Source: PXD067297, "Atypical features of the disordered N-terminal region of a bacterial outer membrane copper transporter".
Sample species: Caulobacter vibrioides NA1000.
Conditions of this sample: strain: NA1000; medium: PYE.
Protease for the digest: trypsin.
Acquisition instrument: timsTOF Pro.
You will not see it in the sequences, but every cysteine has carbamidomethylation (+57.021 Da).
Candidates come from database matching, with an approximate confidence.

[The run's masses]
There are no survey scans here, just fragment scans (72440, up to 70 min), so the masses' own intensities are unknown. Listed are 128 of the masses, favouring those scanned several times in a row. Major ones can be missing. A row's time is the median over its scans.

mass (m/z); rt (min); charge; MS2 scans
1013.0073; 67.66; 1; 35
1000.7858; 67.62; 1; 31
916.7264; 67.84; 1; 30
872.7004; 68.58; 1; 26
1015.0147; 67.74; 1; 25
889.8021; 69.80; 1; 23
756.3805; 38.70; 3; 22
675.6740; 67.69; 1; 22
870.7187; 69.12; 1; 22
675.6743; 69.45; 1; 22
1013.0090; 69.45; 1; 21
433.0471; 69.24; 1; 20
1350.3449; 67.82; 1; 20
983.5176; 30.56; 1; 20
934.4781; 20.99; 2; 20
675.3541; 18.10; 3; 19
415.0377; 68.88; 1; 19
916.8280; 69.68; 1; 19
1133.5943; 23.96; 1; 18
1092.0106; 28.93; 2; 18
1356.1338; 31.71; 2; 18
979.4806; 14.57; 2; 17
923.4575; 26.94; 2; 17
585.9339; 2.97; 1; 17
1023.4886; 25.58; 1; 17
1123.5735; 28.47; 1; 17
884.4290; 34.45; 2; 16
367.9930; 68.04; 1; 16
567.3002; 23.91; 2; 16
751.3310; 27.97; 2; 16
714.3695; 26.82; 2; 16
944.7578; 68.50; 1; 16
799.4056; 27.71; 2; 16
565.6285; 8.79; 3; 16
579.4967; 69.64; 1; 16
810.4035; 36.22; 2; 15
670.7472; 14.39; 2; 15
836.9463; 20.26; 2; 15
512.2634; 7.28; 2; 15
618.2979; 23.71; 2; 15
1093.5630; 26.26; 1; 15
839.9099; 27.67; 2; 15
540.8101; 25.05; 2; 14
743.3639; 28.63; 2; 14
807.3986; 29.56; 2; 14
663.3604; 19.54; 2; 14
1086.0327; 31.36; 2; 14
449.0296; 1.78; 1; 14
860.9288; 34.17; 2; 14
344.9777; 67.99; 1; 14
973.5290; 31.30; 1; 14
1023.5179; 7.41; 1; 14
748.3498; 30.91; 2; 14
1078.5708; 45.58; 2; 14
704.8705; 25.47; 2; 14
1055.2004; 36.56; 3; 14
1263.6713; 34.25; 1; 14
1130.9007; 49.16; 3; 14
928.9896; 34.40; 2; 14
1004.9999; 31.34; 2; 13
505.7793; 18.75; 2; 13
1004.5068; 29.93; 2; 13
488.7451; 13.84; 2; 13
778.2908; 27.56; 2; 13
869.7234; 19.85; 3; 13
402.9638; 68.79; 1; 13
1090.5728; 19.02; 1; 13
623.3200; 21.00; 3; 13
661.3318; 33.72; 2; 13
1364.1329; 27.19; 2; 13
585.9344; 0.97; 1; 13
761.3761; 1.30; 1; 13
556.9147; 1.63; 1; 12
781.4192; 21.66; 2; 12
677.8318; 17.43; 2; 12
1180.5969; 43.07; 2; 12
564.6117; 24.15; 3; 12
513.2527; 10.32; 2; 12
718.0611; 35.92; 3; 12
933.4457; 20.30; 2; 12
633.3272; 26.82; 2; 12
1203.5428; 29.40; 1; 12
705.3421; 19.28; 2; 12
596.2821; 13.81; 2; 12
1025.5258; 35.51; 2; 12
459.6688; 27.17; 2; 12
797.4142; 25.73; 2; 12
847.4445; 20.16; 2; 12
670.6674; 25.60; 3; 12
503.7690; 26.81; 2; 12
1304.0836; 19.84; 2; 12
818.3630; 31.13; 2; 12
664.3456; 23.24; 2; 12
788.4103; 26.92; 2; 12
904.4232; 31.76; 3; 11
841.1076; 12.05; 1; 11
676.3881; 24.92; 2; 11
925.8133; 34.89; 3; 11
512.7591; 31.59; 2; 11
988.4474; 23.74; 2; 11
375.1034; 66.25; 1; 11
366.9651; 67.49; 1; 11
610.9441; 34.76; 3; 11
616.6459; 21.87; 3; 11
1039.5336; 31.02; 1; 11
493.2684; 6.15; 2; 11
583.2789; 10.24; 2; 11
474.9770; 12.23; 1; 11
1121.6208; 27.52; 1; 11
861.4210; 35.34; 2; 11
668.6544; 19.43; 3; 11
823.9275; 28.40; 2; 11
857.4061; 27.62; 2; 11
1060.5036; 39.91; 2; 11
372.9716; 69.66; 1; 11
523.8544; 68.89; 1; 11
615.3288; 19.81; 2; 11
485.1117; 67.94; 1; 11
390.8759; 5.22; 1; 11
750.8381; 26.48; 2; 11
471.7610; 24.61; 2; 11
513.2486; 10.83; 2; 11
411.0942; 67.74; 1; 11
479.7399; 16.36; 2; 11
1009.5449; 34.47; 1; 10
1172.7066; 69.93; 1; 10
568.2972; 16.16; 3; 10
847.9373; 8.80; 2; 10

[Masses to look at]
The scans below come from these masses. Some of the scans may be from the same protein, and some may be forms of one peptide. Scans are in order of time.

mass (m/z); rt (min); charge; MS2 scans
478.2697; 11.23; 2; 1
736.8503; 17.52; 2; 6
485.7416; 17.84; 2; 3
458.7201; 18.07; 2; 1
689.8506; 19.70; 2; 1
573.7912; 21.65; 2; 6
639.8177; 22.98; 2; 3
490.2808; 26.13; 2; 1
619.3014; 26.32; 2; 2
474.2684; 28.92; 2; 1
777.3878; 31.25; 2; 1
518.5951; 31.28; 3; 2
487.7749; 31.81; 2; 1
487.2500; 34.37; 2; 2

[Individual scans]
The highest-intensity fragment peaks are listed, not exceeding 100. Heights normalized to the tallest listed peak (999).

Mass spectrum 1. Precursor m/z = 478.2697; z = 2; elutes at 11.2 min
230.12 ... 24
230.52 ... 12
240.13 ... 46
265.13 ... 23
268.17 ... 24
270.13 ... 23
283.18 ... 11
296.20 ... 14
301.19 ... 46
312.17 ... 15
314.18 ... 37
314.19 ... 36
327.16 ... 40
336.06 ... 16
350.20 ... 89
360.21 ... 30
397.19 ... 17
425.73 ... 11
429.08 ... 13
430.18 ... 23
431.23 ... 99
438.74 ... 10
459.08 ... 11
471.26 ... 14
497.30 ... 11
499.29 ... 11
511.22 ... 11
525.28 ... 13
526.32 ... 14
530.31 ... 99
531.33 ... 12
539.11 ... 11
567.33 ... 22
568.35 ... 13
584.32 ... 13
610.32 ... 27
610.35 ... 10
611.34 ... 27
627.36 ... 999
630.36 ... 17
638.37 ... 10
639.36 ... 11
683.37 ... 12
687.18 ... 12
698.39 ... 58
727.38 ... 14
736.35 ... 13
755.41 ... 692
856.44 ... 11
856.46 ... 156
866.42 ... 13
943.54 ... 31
Ion assignments:
627.36: y6
755.41: y8
856.46: y9
530.31: y5
431.23: y4
698.39: y7
240.13: b3-H2O
327.16: int TGAP
314.18: y6(2+)
610.32: y6-NH3
268.17: int APV
Top candidate: VTGAPVAQGR
Reliability: near certain

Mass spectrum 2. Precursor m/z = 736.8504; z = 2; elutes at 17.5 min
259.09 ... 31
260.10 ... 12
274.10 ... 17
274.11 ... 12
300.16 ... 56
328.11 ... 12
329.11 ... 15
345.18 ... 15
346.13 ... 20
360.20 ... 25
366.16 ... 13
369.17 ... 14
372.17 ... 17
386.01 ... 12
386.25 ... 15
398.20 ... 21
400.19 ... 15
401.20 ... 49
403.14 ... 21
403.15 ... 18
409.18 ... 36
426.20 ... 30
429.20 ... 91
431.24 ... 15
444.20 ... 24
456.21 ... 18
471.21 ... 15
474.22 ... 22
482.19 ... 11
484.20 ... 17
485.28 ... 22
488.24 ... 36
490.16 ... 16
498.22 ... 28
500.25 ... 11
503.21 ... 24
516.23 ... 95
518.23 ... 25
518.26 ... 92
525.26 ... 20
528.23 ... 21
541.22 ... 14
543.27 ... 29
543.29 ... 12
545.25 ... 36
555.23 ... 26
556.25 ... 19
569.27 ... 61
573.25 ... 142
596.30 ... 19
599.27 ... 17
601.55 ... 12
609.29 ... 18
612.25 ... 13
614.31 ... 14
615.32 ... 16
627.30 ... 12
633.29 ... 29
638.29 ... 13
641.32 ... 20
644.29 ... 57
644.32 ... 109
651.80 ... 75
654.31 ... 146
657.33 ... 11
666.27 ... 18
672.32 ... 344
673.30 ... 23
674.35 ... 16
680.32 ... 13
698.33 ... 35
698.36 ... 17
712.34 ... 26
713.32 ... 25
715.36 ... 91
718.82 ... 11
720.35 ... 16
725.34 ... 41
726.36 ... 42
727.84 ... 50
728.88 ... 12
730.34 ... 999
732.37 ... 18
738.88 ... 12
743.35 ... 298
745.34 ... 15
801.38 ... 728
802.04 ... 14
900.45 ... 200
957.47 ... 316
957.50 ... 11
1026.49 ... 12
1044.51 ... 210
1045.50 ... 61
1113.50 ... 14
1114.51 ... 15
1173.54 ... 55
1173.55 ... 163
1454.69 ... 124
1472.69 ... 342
Ion assignments:
730.34: y7
801.38: y8
672.32: b7
1472.69: p
957.47: y10
743.35: b8
1044.51: y11
900.45: y9
1173.55: y12
654.31: b7-H2O
573.25: b6
644.32: a7
516.23: b5
518.26: y5
715.36: a8
429.20: b4
651.80: y13(2+)
300.16: b3
727.84: p-H2O(2+)
401.20: y8(2+)
725.34: b8-H2O
488.24: a5
633.29: y6
498.22: b5-H2O
555.23: b6-H2O
712.34: y7-H2O
360.20: y3
713.32: y7-NH3
346.13: int EES
372.17: int LEE
274.10: int ESG
1114.51: b12+i
431.24: y4
1113.50: b12
1026.49: y11-H2O
328.11: int EES-H2O
Top candidate: GLEESGVAPDSAANR
Reliability: near certain

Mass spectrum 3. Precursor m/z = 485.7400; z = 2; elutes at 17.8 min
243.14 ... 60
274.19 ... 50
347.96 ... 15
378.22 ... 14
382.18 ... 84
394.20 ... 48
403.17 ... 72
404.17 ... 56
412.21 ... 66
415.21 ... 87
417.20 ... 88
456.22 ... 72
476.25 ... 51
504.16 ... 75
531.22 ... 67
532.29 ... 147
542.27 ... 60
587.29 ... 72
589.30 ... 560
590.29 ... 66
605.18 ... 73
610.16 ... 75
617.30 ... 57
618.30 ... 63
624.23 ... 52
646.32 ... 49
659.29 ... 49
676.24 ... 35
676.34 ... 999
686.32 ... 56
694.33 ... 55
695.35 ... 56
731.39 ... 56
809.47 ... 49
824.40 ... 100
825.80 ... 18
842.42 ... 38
Ion assignments:
676.34: y8
589.30: y7
532.29: y6
382.18: b3
412.21: y9(2+)
274.19: y2
Top candidate: FFSGGGGSVR
Reliability: near certain

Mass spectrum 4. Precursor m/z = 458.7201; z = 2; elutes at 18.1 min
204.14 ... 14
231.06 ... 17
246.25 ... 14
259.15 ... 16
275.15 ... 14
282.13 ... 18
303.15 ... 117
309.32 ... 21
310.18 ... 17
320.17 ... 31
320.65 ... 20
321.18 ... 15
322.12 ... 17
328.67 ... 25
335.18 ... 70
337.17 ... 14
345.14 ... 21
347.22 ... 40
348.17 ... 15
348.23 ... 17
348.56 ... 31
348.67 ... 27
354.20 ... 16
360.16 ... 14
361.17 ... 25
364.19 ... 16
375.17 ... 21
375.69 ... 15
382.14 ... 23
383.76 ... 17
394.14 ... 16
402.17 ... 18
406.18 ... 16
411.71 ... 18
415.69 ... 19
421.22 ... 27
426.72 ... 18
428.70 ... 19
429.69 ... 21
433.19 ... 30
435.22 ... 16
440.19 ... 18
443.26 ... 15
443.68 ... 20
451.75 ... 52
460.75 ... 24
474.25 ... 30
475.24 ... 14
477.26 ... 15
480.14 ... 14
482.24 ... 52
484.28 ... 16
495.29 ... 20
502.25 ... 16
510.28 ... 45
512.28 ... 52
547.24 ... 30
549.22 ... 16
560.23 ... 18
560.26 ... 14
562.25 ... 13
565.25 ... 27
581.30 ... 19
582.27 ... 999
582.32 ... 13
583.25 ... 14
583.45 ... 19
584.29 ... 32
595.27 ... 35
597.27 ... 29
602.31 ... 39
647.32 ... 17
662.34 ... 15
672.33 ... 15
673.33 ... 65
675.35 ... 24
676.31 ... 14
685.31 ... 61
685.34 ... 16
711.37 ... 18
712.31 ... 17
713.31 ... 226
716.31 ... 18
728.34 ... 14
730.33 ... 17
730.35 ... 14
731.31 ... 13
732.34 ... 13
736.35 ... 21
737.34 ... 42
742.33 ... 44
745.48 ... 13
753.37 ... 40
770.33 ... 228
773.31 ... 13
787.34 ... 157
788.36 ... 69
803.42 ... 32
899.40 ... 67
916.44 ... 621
Ion assignments:
582.27: b4
916.44: p
770.33: b6
713.31: b5
303.15: b2-NH3
335.18: y3
685.31: a5
742.33: a6
753.37: y6
320.17: b2
597.27: y5
565.25: b4-NH3
736.35: y6-NH3
394.14: int FDM
204.14: y2
Top candidate: YRFDMGK
Reliability: very likely

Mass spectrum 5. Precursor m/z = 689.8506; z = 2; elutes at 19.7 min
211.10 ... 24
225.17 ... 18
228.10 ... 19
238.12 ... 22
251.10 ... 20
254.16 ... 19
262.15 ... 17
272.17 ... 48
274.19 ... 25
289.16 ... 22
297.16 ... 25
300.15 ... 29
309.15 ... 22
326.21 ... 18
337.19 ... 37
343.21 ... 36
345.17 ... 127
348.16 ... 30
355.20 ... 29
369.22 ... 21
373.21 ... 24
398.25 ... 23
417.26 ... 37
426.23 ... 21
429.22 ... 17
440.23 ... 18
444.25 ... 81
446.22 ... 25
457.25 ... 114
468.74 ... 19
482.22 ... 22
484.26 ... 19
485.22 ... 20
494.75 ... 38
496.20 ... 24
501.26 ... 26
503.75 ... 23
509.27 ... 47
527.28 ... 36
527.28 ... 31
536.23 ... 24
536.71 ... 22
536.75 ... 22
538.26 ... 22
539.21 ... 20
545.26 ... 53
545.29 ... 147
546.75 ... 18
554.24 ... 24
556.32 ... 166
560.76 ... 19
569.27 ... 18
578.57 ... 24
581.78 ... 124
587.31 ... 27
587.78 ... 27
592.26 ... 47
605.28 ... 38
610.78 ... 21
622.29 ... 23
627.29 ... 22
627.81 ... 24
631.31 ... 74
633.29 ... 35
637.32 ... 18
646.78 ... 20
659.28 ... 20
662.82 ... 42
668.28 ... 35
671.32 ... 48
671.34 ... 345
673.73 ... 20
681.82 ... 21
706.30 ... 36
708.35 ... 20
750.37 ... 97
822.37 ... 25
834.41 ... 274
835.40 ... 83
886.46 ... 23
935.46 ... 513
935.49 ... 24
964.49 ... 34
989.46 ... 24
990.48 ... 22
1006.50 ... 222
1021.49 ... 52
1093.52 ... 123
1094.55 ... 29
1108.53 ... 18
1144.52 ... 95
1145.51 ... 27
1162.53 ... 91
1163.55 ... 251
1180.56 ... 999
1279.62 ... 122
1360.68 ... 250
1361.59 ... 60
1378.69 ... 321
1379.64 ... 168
Ion assignments:
1180.56: y11
935.46: y8
671.34: y6
1378.69: p
834.41: y7
1163.55: y11-NH3
1006.50: y9
556.32: y5
545.29: b6
345.17: int VSSA
581.78: y11-H2O(2+)
1093.52: y10
1279.62: y12
457.25: y4
1162.53: y11-H2O
444.25: b5
631.31: y12-H2O(2+)
272.17: y2
494.75: y9-H2O(2+)
343.21: y3
527.28: b6-H2O
355.20: b4-H2O
989.46: y9-NH3
373.21: b4
503.75: y9(2+)
538.26: y10-H2O(2+)
426.23: b5-H2O
708.35: b7
254.16: y2-H2O
440.23: y4-NH3
Top candidate: VVSSATYDVNAPR
Reliability: near certain

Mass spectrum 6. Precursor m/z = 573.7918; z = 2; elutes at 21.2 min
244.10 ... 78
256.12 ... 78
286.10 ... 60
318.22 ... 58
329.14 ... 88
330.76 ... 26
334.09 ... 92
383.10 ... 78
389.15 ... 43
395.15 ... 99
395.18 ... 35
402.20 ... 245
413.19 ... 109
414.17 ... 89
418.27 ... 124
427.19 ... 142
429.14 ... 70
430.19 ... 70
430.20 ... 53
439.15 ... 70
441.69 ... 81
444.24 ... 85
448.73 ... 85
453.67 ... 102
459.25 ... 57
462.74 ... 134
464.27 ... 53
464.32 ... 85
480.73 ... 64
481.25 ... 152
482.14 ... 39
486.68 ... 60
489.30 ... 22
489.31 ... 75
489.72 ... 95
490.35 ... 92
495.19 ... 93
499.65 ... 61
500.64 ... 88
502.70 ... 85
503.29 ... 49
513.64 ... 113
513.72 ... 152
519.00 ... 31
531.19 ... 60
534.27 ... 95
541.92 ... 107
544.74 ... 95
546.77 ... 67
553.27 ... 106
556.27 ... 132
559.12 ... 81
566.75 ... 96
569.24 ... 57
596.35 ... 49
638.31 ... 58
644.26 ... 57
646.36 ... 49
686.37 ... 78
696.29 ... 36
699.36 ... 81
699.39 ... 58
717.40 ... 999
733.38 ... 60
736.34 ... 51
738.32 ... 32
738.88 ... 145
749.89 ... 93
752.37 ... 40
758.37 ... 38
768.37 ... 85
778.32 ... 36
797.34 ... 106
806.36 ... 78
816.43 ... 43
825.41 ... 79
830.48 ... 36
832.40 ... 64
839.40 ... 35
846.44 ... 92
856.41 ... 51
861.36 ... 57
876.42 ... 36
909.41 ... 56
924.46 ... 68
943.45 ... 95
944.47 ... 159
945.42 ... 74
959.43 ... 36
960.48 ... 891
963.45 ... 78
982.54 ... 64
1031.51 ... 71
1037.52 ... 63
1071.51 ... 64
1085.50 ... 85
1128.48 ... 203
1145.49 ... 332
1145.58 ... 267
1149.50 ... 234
Ion assignments:
717.40: y7
402.20: a3
943.45: b8
430.19: b3
699.39: y7-H2O
646.36: y6
Top candidate: WGWAPTPFGK
Reliability: long shot

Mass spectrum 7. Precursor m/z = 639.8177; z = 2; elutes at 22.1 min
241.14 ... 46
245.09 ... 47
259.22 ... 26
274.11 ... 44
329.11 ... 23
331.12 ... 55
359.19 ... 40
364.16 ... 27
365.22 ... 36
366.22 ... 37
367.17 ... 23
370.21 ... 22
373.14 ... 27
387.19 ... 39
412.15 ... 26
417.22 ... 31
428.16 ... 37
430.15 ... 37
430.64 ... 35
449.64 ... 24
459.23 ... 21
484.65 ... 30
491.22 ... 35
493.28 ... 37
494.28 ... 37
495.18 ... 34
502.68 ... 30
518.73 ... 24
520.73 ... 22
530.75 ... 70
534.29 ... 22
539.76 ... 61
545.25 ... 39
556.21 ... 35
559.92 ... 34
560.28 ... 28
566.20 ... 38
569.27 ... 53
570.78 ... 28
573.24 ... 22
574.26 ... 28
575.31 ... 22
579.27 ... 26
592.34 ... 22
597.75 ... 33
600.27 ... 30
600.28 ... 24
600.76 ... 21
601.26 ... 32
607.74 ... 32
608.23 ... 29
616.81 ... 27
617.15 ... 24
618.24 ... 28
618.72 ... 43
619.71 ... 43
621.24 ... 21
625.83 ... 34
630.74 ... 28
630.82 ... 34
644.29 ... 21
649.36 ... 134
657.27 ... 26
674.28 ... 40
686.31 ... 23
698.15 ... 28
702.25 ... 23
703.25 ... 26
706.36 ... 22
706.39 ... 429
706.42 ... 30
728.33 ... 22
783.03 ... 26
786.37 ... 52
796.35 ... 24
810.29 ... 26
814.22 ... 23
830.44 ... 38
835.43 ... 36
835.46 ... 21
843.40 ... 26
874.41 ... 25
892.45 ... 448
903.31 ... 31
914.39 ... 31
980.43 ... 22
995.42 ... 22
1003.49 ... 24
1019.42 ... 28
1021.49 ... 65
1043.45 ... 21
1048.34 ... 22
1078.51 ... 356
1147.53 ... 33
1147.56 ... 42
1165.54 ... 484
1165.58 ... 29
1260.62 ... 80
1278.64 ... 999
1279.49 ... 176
Ion assignments: no ion series assigned
Top candidate: unassigned

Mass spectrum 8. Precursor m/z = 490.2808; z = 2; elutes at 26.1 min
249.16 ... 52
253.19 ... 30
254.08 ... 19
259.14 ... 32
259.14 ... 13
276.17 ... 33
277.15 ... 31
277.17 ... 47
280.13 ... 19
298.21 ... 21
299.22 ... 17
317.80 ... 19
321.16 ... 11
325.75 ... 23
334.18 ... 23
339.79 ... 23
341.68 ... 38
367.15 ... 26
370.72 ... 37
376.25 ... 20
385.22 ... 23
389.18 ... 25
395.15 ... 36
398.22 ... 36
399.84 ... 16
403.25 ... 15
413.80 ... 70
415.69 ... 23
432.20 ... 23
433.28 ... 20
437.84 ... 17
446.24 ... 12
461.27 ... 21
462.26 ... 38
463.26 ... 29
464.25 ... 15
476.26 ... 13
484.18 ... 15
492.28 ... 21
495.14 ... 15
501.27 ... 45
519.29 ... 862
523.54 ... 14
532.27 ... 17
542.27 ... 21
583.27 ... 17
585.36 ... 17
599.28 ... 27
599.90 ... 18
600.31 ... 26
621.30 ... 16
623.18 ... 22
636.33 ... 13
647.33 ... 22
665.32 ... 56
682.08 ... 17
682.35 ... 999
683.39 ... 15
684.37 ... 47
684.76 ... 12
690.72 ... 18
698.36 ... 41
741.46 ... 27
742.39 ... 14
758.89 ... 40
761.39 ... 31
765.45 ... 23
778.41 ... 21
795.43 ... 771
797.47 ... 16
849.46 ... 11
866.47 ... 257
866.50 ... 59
Ion assignments:
682.35: y6
519.29: y5
795.43: y7
866.47: y8
665.32: y6-NH3
501.27: y5-H2O
462.26: y4
341.68: y6(2+)
398.22: y7(2+)
277.15: int LY
461.27: b4
778.41: y7-NH3
298.21: b3
259.14: y2-NH3
849.46: y8-NH3
Top candidate: LALYGSVTR
Reliability: near certain

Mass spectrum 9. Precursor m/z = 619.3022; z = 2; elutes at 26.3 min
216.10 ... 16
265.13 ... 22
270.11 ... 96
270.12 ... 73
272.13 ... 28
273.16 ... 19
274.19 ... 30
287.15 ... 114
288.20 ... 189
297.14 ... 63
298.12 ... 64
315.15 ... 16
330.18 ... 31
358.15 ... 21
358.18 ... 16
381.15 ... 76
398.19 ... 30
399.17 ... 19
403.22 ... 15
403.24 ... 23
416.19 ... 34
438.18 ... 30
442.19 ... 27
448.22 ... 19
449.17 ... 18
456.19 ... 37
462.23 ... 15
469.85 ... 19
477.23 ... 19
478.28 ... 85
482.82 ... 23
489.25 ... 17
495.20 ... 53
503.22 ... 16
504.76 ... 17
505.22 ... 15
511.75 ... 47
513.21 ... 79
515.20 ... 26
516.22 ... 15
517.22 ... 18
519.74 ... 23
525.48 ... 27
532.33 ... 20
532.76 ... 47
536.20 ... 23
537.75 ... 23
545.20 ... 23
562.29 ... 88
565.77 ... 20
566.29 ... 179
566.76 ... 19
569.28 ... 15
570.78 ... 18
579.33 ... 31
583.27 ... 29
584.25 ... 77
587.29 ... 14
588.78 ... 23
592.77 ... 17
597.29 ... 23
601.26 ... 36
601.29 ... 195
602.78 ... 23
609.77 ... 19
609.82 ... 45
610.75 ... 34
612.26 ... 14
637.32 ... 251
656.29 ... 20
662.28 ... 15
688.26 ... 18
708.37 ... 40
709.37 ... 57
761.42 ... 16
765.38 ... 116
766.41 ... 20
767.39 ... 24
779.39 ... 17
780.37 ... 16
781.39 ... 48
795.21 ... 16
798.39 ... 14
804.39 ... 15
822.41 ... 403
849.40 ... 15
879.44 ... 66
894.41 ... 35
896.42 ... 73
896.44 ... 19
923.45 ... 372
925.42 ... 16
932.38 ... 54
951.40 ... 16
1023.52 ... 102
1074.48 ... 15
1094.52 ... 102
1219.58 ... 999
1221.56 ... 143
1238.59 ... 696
Ion assignments:
822.41: y8
923.45: y9
637.32: y5
288.20: y2
566.29: y4
765.38: y7
287.15: a2
513.21: b5-NH3
584.25: b6-NH3
298.12: b2-NH3
297.14: b2-H2O
932.38: b9-H2O
708.37: y6
456.19: b4-NH3
416.19: b3
398.19: b3-H2O
583.27: b6-H2O
399.17: b3-NH3
216.10: int TGG
315.15: b2
403.22: y3
462.23: y9(2+)
804.39: y8-H2O
Top candidate: QWTGGAAYDLR
Reliability: near certain

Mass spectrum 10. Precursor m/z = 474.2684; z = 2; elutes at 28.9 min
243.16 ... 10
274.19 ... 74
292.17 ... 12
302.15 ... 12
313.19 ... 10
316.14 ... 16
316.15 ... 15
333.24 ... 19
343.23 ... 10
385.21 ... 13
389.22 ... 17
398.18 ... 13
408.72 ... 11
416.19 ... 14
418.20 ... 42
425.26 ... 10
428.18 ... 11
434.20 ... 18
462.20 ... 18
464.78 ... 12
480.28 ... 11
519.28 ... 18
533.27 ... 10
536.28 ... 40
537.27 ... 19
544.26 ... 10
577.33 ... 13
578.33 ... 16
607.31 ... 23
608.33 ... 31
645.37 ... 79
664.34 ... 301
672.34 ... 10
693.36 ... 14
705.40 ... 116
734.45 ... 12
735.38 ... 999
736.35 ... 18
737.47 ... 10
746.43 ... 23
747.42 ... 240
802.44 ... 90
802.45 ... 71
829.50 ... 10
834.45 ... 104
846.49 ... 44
Ion assignments:
735.38: y7
664.34: y6
834.45: y8
274.19: y2
536.28: y4
607.31: y5
389.22: y3
408.72: y8-H2O(2+)
Top candidate: LVAGAFDVR
Reliability: near certain
Likely interfering peptide: FPGAPYGLK, charge 2, m/z 475.26; its peaks: b3 302.15, y4 480.28, y5 577.33, y7 705.40, y8 802.44

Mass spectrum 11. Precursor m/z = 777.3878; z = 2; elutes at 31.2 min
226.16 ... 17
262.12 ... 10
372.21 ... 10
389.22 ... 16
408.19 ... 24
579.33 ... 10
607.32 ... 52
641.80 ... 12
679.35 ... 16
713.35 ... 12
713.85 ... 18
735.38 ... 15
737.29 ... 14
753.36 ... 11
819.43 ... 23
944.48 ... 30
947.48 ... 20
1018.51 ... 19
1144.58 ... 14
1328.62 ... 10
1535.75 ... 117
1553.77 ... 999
Ion assignments:
607.32: b5
1018.51: y9
713.85: y12(2+)+i
226.16: b2
389.22: b3
735.38: y6
713.35: y12(2+)
579.33: a5
1328.62: y11
Top candidate: KPYFAPDEANVFR
Reliability: very likely

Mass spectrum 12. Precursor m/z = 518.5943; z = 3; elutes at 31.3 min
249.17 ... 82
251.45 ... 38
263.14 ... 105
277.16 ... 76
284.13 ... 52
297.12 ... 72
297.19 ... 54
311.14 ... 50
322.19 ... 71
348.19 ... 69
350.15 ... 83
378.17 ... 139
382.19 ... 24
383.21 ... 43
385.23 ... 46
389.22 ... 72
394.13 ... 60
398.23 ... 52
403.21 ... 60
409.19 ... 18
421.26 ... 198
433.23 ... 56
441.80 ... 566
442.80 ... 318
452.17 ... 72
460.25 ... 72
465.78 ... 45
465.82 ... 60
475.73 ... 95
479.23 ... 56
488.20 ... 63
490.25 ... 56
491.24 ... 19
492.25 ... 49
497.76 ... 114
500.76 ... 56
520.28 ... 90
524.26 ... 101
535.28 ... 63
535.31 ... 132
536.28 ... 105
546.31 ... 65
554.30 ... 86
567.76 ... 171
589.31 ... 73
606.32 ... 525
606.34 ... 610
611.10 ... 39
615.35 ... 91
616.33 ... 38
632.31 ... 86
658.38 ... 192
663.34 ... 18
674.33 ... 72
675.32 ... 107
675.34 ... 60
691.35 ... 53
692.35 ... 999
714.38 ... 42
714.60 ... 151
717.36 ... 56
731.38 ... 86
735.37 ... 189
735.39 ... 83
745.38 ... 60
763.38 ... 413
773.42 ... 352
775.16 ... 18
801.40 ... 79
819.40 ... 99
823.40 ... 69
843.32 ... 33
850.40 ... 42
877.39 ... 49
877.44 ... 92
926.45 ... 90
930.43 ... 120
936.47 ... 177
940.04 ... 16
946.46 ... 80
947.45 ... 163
Ion assignments:
606.34: y5
421.26: y3
735.37: y6
947.45: y8
535.31: y4
930.43: b8-H2O
536.28: b4
819.40: b7
801.40: b7-H2O
589.31: b5-H2O
389.22: b3
322.19: y2
479.23: int PYFA
717.36: y6-H2O
850.40: y7
Top candidate: KPYFAPDEANVFR
Reliability: near certain

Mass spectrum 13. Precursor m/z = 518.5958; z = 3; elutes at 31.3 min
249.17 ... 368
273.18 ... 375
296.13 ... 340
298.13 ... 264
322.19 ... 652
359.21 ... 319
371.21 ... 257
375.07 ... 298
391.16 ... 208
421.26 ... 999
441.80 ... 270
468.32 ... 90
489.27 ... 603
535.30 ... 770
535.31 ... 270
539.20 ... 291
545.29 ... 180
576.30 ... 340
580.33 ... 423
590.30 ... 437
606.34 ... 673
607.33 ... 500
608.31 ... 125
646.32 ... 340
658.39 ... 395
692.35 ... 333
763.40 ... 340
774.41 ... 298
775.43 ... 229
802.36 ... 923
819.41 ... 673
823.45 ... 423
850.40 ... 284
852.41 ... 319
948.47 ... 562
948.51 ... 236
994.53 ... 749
Same precursor as scan 12 and at about the same time. Recurring here: that scan's b7, y2, y3, y4, y5 and y7.
Ion assignments:
421.26: y3
802.36: b7-NH3
535.30: y4
606.34: y5
819.41: b7
322.19: y2
607.33: b5
590.30: b5-NH3
850.40: y7
371.21: b3-H2O
Top candidate: KPYFAPDEANVFR
Reliability: near certain

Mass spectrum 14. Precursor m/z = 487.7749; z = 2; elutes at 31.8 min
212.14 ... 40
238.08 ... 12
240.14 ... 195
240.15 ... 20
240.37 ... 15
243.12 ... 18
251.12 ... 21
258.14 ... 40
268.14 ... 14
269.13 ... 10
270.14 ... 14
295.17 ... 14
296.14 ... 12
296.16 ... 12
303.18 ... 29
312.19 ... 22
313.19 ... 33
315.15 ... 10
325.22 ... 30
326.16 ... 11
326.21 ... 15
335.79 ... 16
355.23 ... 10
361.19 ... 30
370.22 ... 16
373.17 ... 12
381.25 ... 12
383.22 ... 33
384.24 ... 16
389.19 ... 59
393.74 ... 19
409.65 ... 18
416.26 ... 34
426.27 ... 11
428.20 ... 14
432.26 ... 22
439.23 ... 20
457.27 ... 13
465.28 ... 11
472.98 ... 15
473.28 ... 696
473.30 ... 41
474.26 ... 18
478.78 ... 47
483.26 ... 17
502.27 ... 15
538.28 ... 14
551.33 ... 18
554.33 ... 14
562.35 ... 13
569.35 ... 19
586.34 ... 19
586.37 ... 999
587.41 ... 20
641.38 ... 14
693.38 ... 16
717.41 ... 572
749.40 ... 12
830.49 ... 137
Ion assignments:
586.37: y5
473.28: y4
717.41: y6
240.14: b3-H2O
830.49: y7
389.19: b4
478.78: p-H2O(2+)
258.14: b3
416.26: y3
361.19: a4
303.18: y2
569.35: y5-NH3
502.27: b5
Top candidate: GSLMLGLQR
Reliability: near certain

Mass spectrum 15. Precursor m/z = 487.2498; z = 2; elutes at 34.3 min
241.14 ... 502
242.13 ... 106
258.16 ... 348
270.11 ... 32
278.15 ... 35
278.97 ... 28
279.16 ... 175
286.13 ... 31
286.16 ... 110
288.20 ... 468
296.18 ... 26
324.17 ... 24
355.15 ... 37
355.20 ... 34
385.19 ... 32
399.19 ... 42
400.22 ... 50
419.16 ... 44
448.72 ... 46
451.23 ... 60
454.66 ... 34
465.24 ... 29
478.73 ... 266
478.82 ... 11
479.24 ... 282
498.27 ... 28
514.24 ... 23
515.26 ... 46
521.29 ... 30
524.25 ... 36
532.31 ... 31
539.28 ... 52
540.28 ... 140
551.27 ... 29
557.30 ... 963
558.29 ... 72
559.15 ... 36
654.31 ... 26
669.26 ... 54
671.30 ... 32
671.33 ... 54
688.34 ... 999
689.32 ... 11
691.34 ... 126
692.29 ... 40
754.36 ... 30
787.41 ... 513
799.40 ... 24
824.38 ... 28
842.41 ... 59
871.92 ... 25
Ion assignments:
688.34: y6
557.30: y5
787.41: y7
288.20: y2
258.16: a2
479.24: p-NH3(2+)+i
478.73: p-NH3(2+)
279.16: y5(2+)
540.28: y5-NH3
286.16: b2
399.19: b3-H2O
385.19: int VMPG
Top candidate: WVMPGDLR
Reliability: very likely

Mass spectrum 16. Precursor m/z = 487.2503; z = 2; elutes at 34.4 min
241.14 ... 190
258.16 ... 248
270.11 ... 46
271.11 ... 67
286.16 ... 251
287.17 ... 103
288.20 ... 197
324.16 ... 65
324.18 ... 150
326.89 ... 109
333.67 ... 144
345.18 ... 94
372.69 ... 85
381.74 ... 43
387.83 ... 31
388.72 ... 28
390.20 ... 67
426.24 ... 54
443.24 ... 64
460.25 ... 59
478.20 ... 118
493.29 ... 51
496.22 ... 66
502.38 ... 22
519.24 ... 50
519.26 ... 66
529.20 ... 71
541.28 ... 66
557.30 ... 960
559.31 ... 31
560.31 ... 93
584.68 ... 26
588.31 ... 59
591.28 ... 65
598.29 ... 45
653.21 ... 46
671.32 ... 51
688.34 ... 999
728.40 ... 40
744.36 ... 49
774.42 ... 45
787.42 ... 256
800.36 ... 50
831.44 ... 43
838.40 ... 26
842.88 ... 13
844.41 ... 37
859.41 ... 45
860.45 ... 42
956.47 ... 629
The same precursor as scan 15 and at about the same time. Recurring here: that scan's b2, y2, y5, y6 and y7.
Ion assignments:
688.34: y6
557.30: y5
787.42: y7
286.16: b2
258.16: a2
288.20: y2
460.25: y4
671.32: y6-NH3
Top candidate: WVMPGDLR
Reliability: near certain

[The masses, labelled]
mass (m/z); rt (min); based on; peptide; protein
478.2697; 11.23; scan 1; VTGAPVAQGR; TonB-dependent receptor (A0A0H3C632)
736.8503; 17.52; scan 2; GLEESGVAPDSAANR; TonB-dependent receptor (A0A0H3C632)
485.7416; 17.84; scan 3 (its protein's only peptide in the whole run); FFSGGGGSVR; Translocation and assembly module subunit TamA (A0A0H3C7Z3) (rests on one peptide)
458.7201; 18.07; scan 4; YRFDMGK; TonB-dependent receptor (A0A0H3C632)
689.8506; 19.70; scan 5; VVSSATYDVNAPR; TonB-dependent receptor (A0A0H3C632)
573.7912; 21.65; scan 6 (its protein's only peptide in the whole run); WGWAPTPFGK (only a guess); methylated-DNA--[protein]-cysteine S-methyltransferase (A0A290MPD6), if the peptide is right (rests on one peptide)
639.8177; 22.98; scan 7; unknown; -
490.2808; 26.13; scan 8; LALYGSVTR; TonB-dependent receptor (A0A0H3C632)
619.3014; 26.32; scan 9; QWTGGAAYDLR; TonB-dependent receptor (A0A0H3C632)
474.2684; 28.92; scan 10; LVAGAFDVR; TonB-dependent receptor (A0A0H3C632)
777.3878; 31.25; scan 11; KPYFAPDEANVFR; TonB-dependent receptor (A0A0H3C632)
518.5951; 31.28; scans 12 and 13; KPYFAPDEANVFR; TonB-dependent receptor (A0A0H3C632)
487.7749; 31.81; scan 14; GSLMLGLQR; TonB-dependent receptor (A0A0H3C632)
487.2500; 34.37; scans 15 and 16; WVMPGDLR; TonB-dependent receptor (A0A0H3C632)

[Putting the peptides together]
- Scans 1, 2, 4, 5, 8, 9, 10, 11, 12, 13, 14, 15 and 16: 10 peptides of TonB-dependent receptor (CCNA_00700, A0A0H3C632). These scans cover residues 360-370, 375-383, 419-442, 460-489, 524-533, 593-599 and 619-631 of its 641 residues.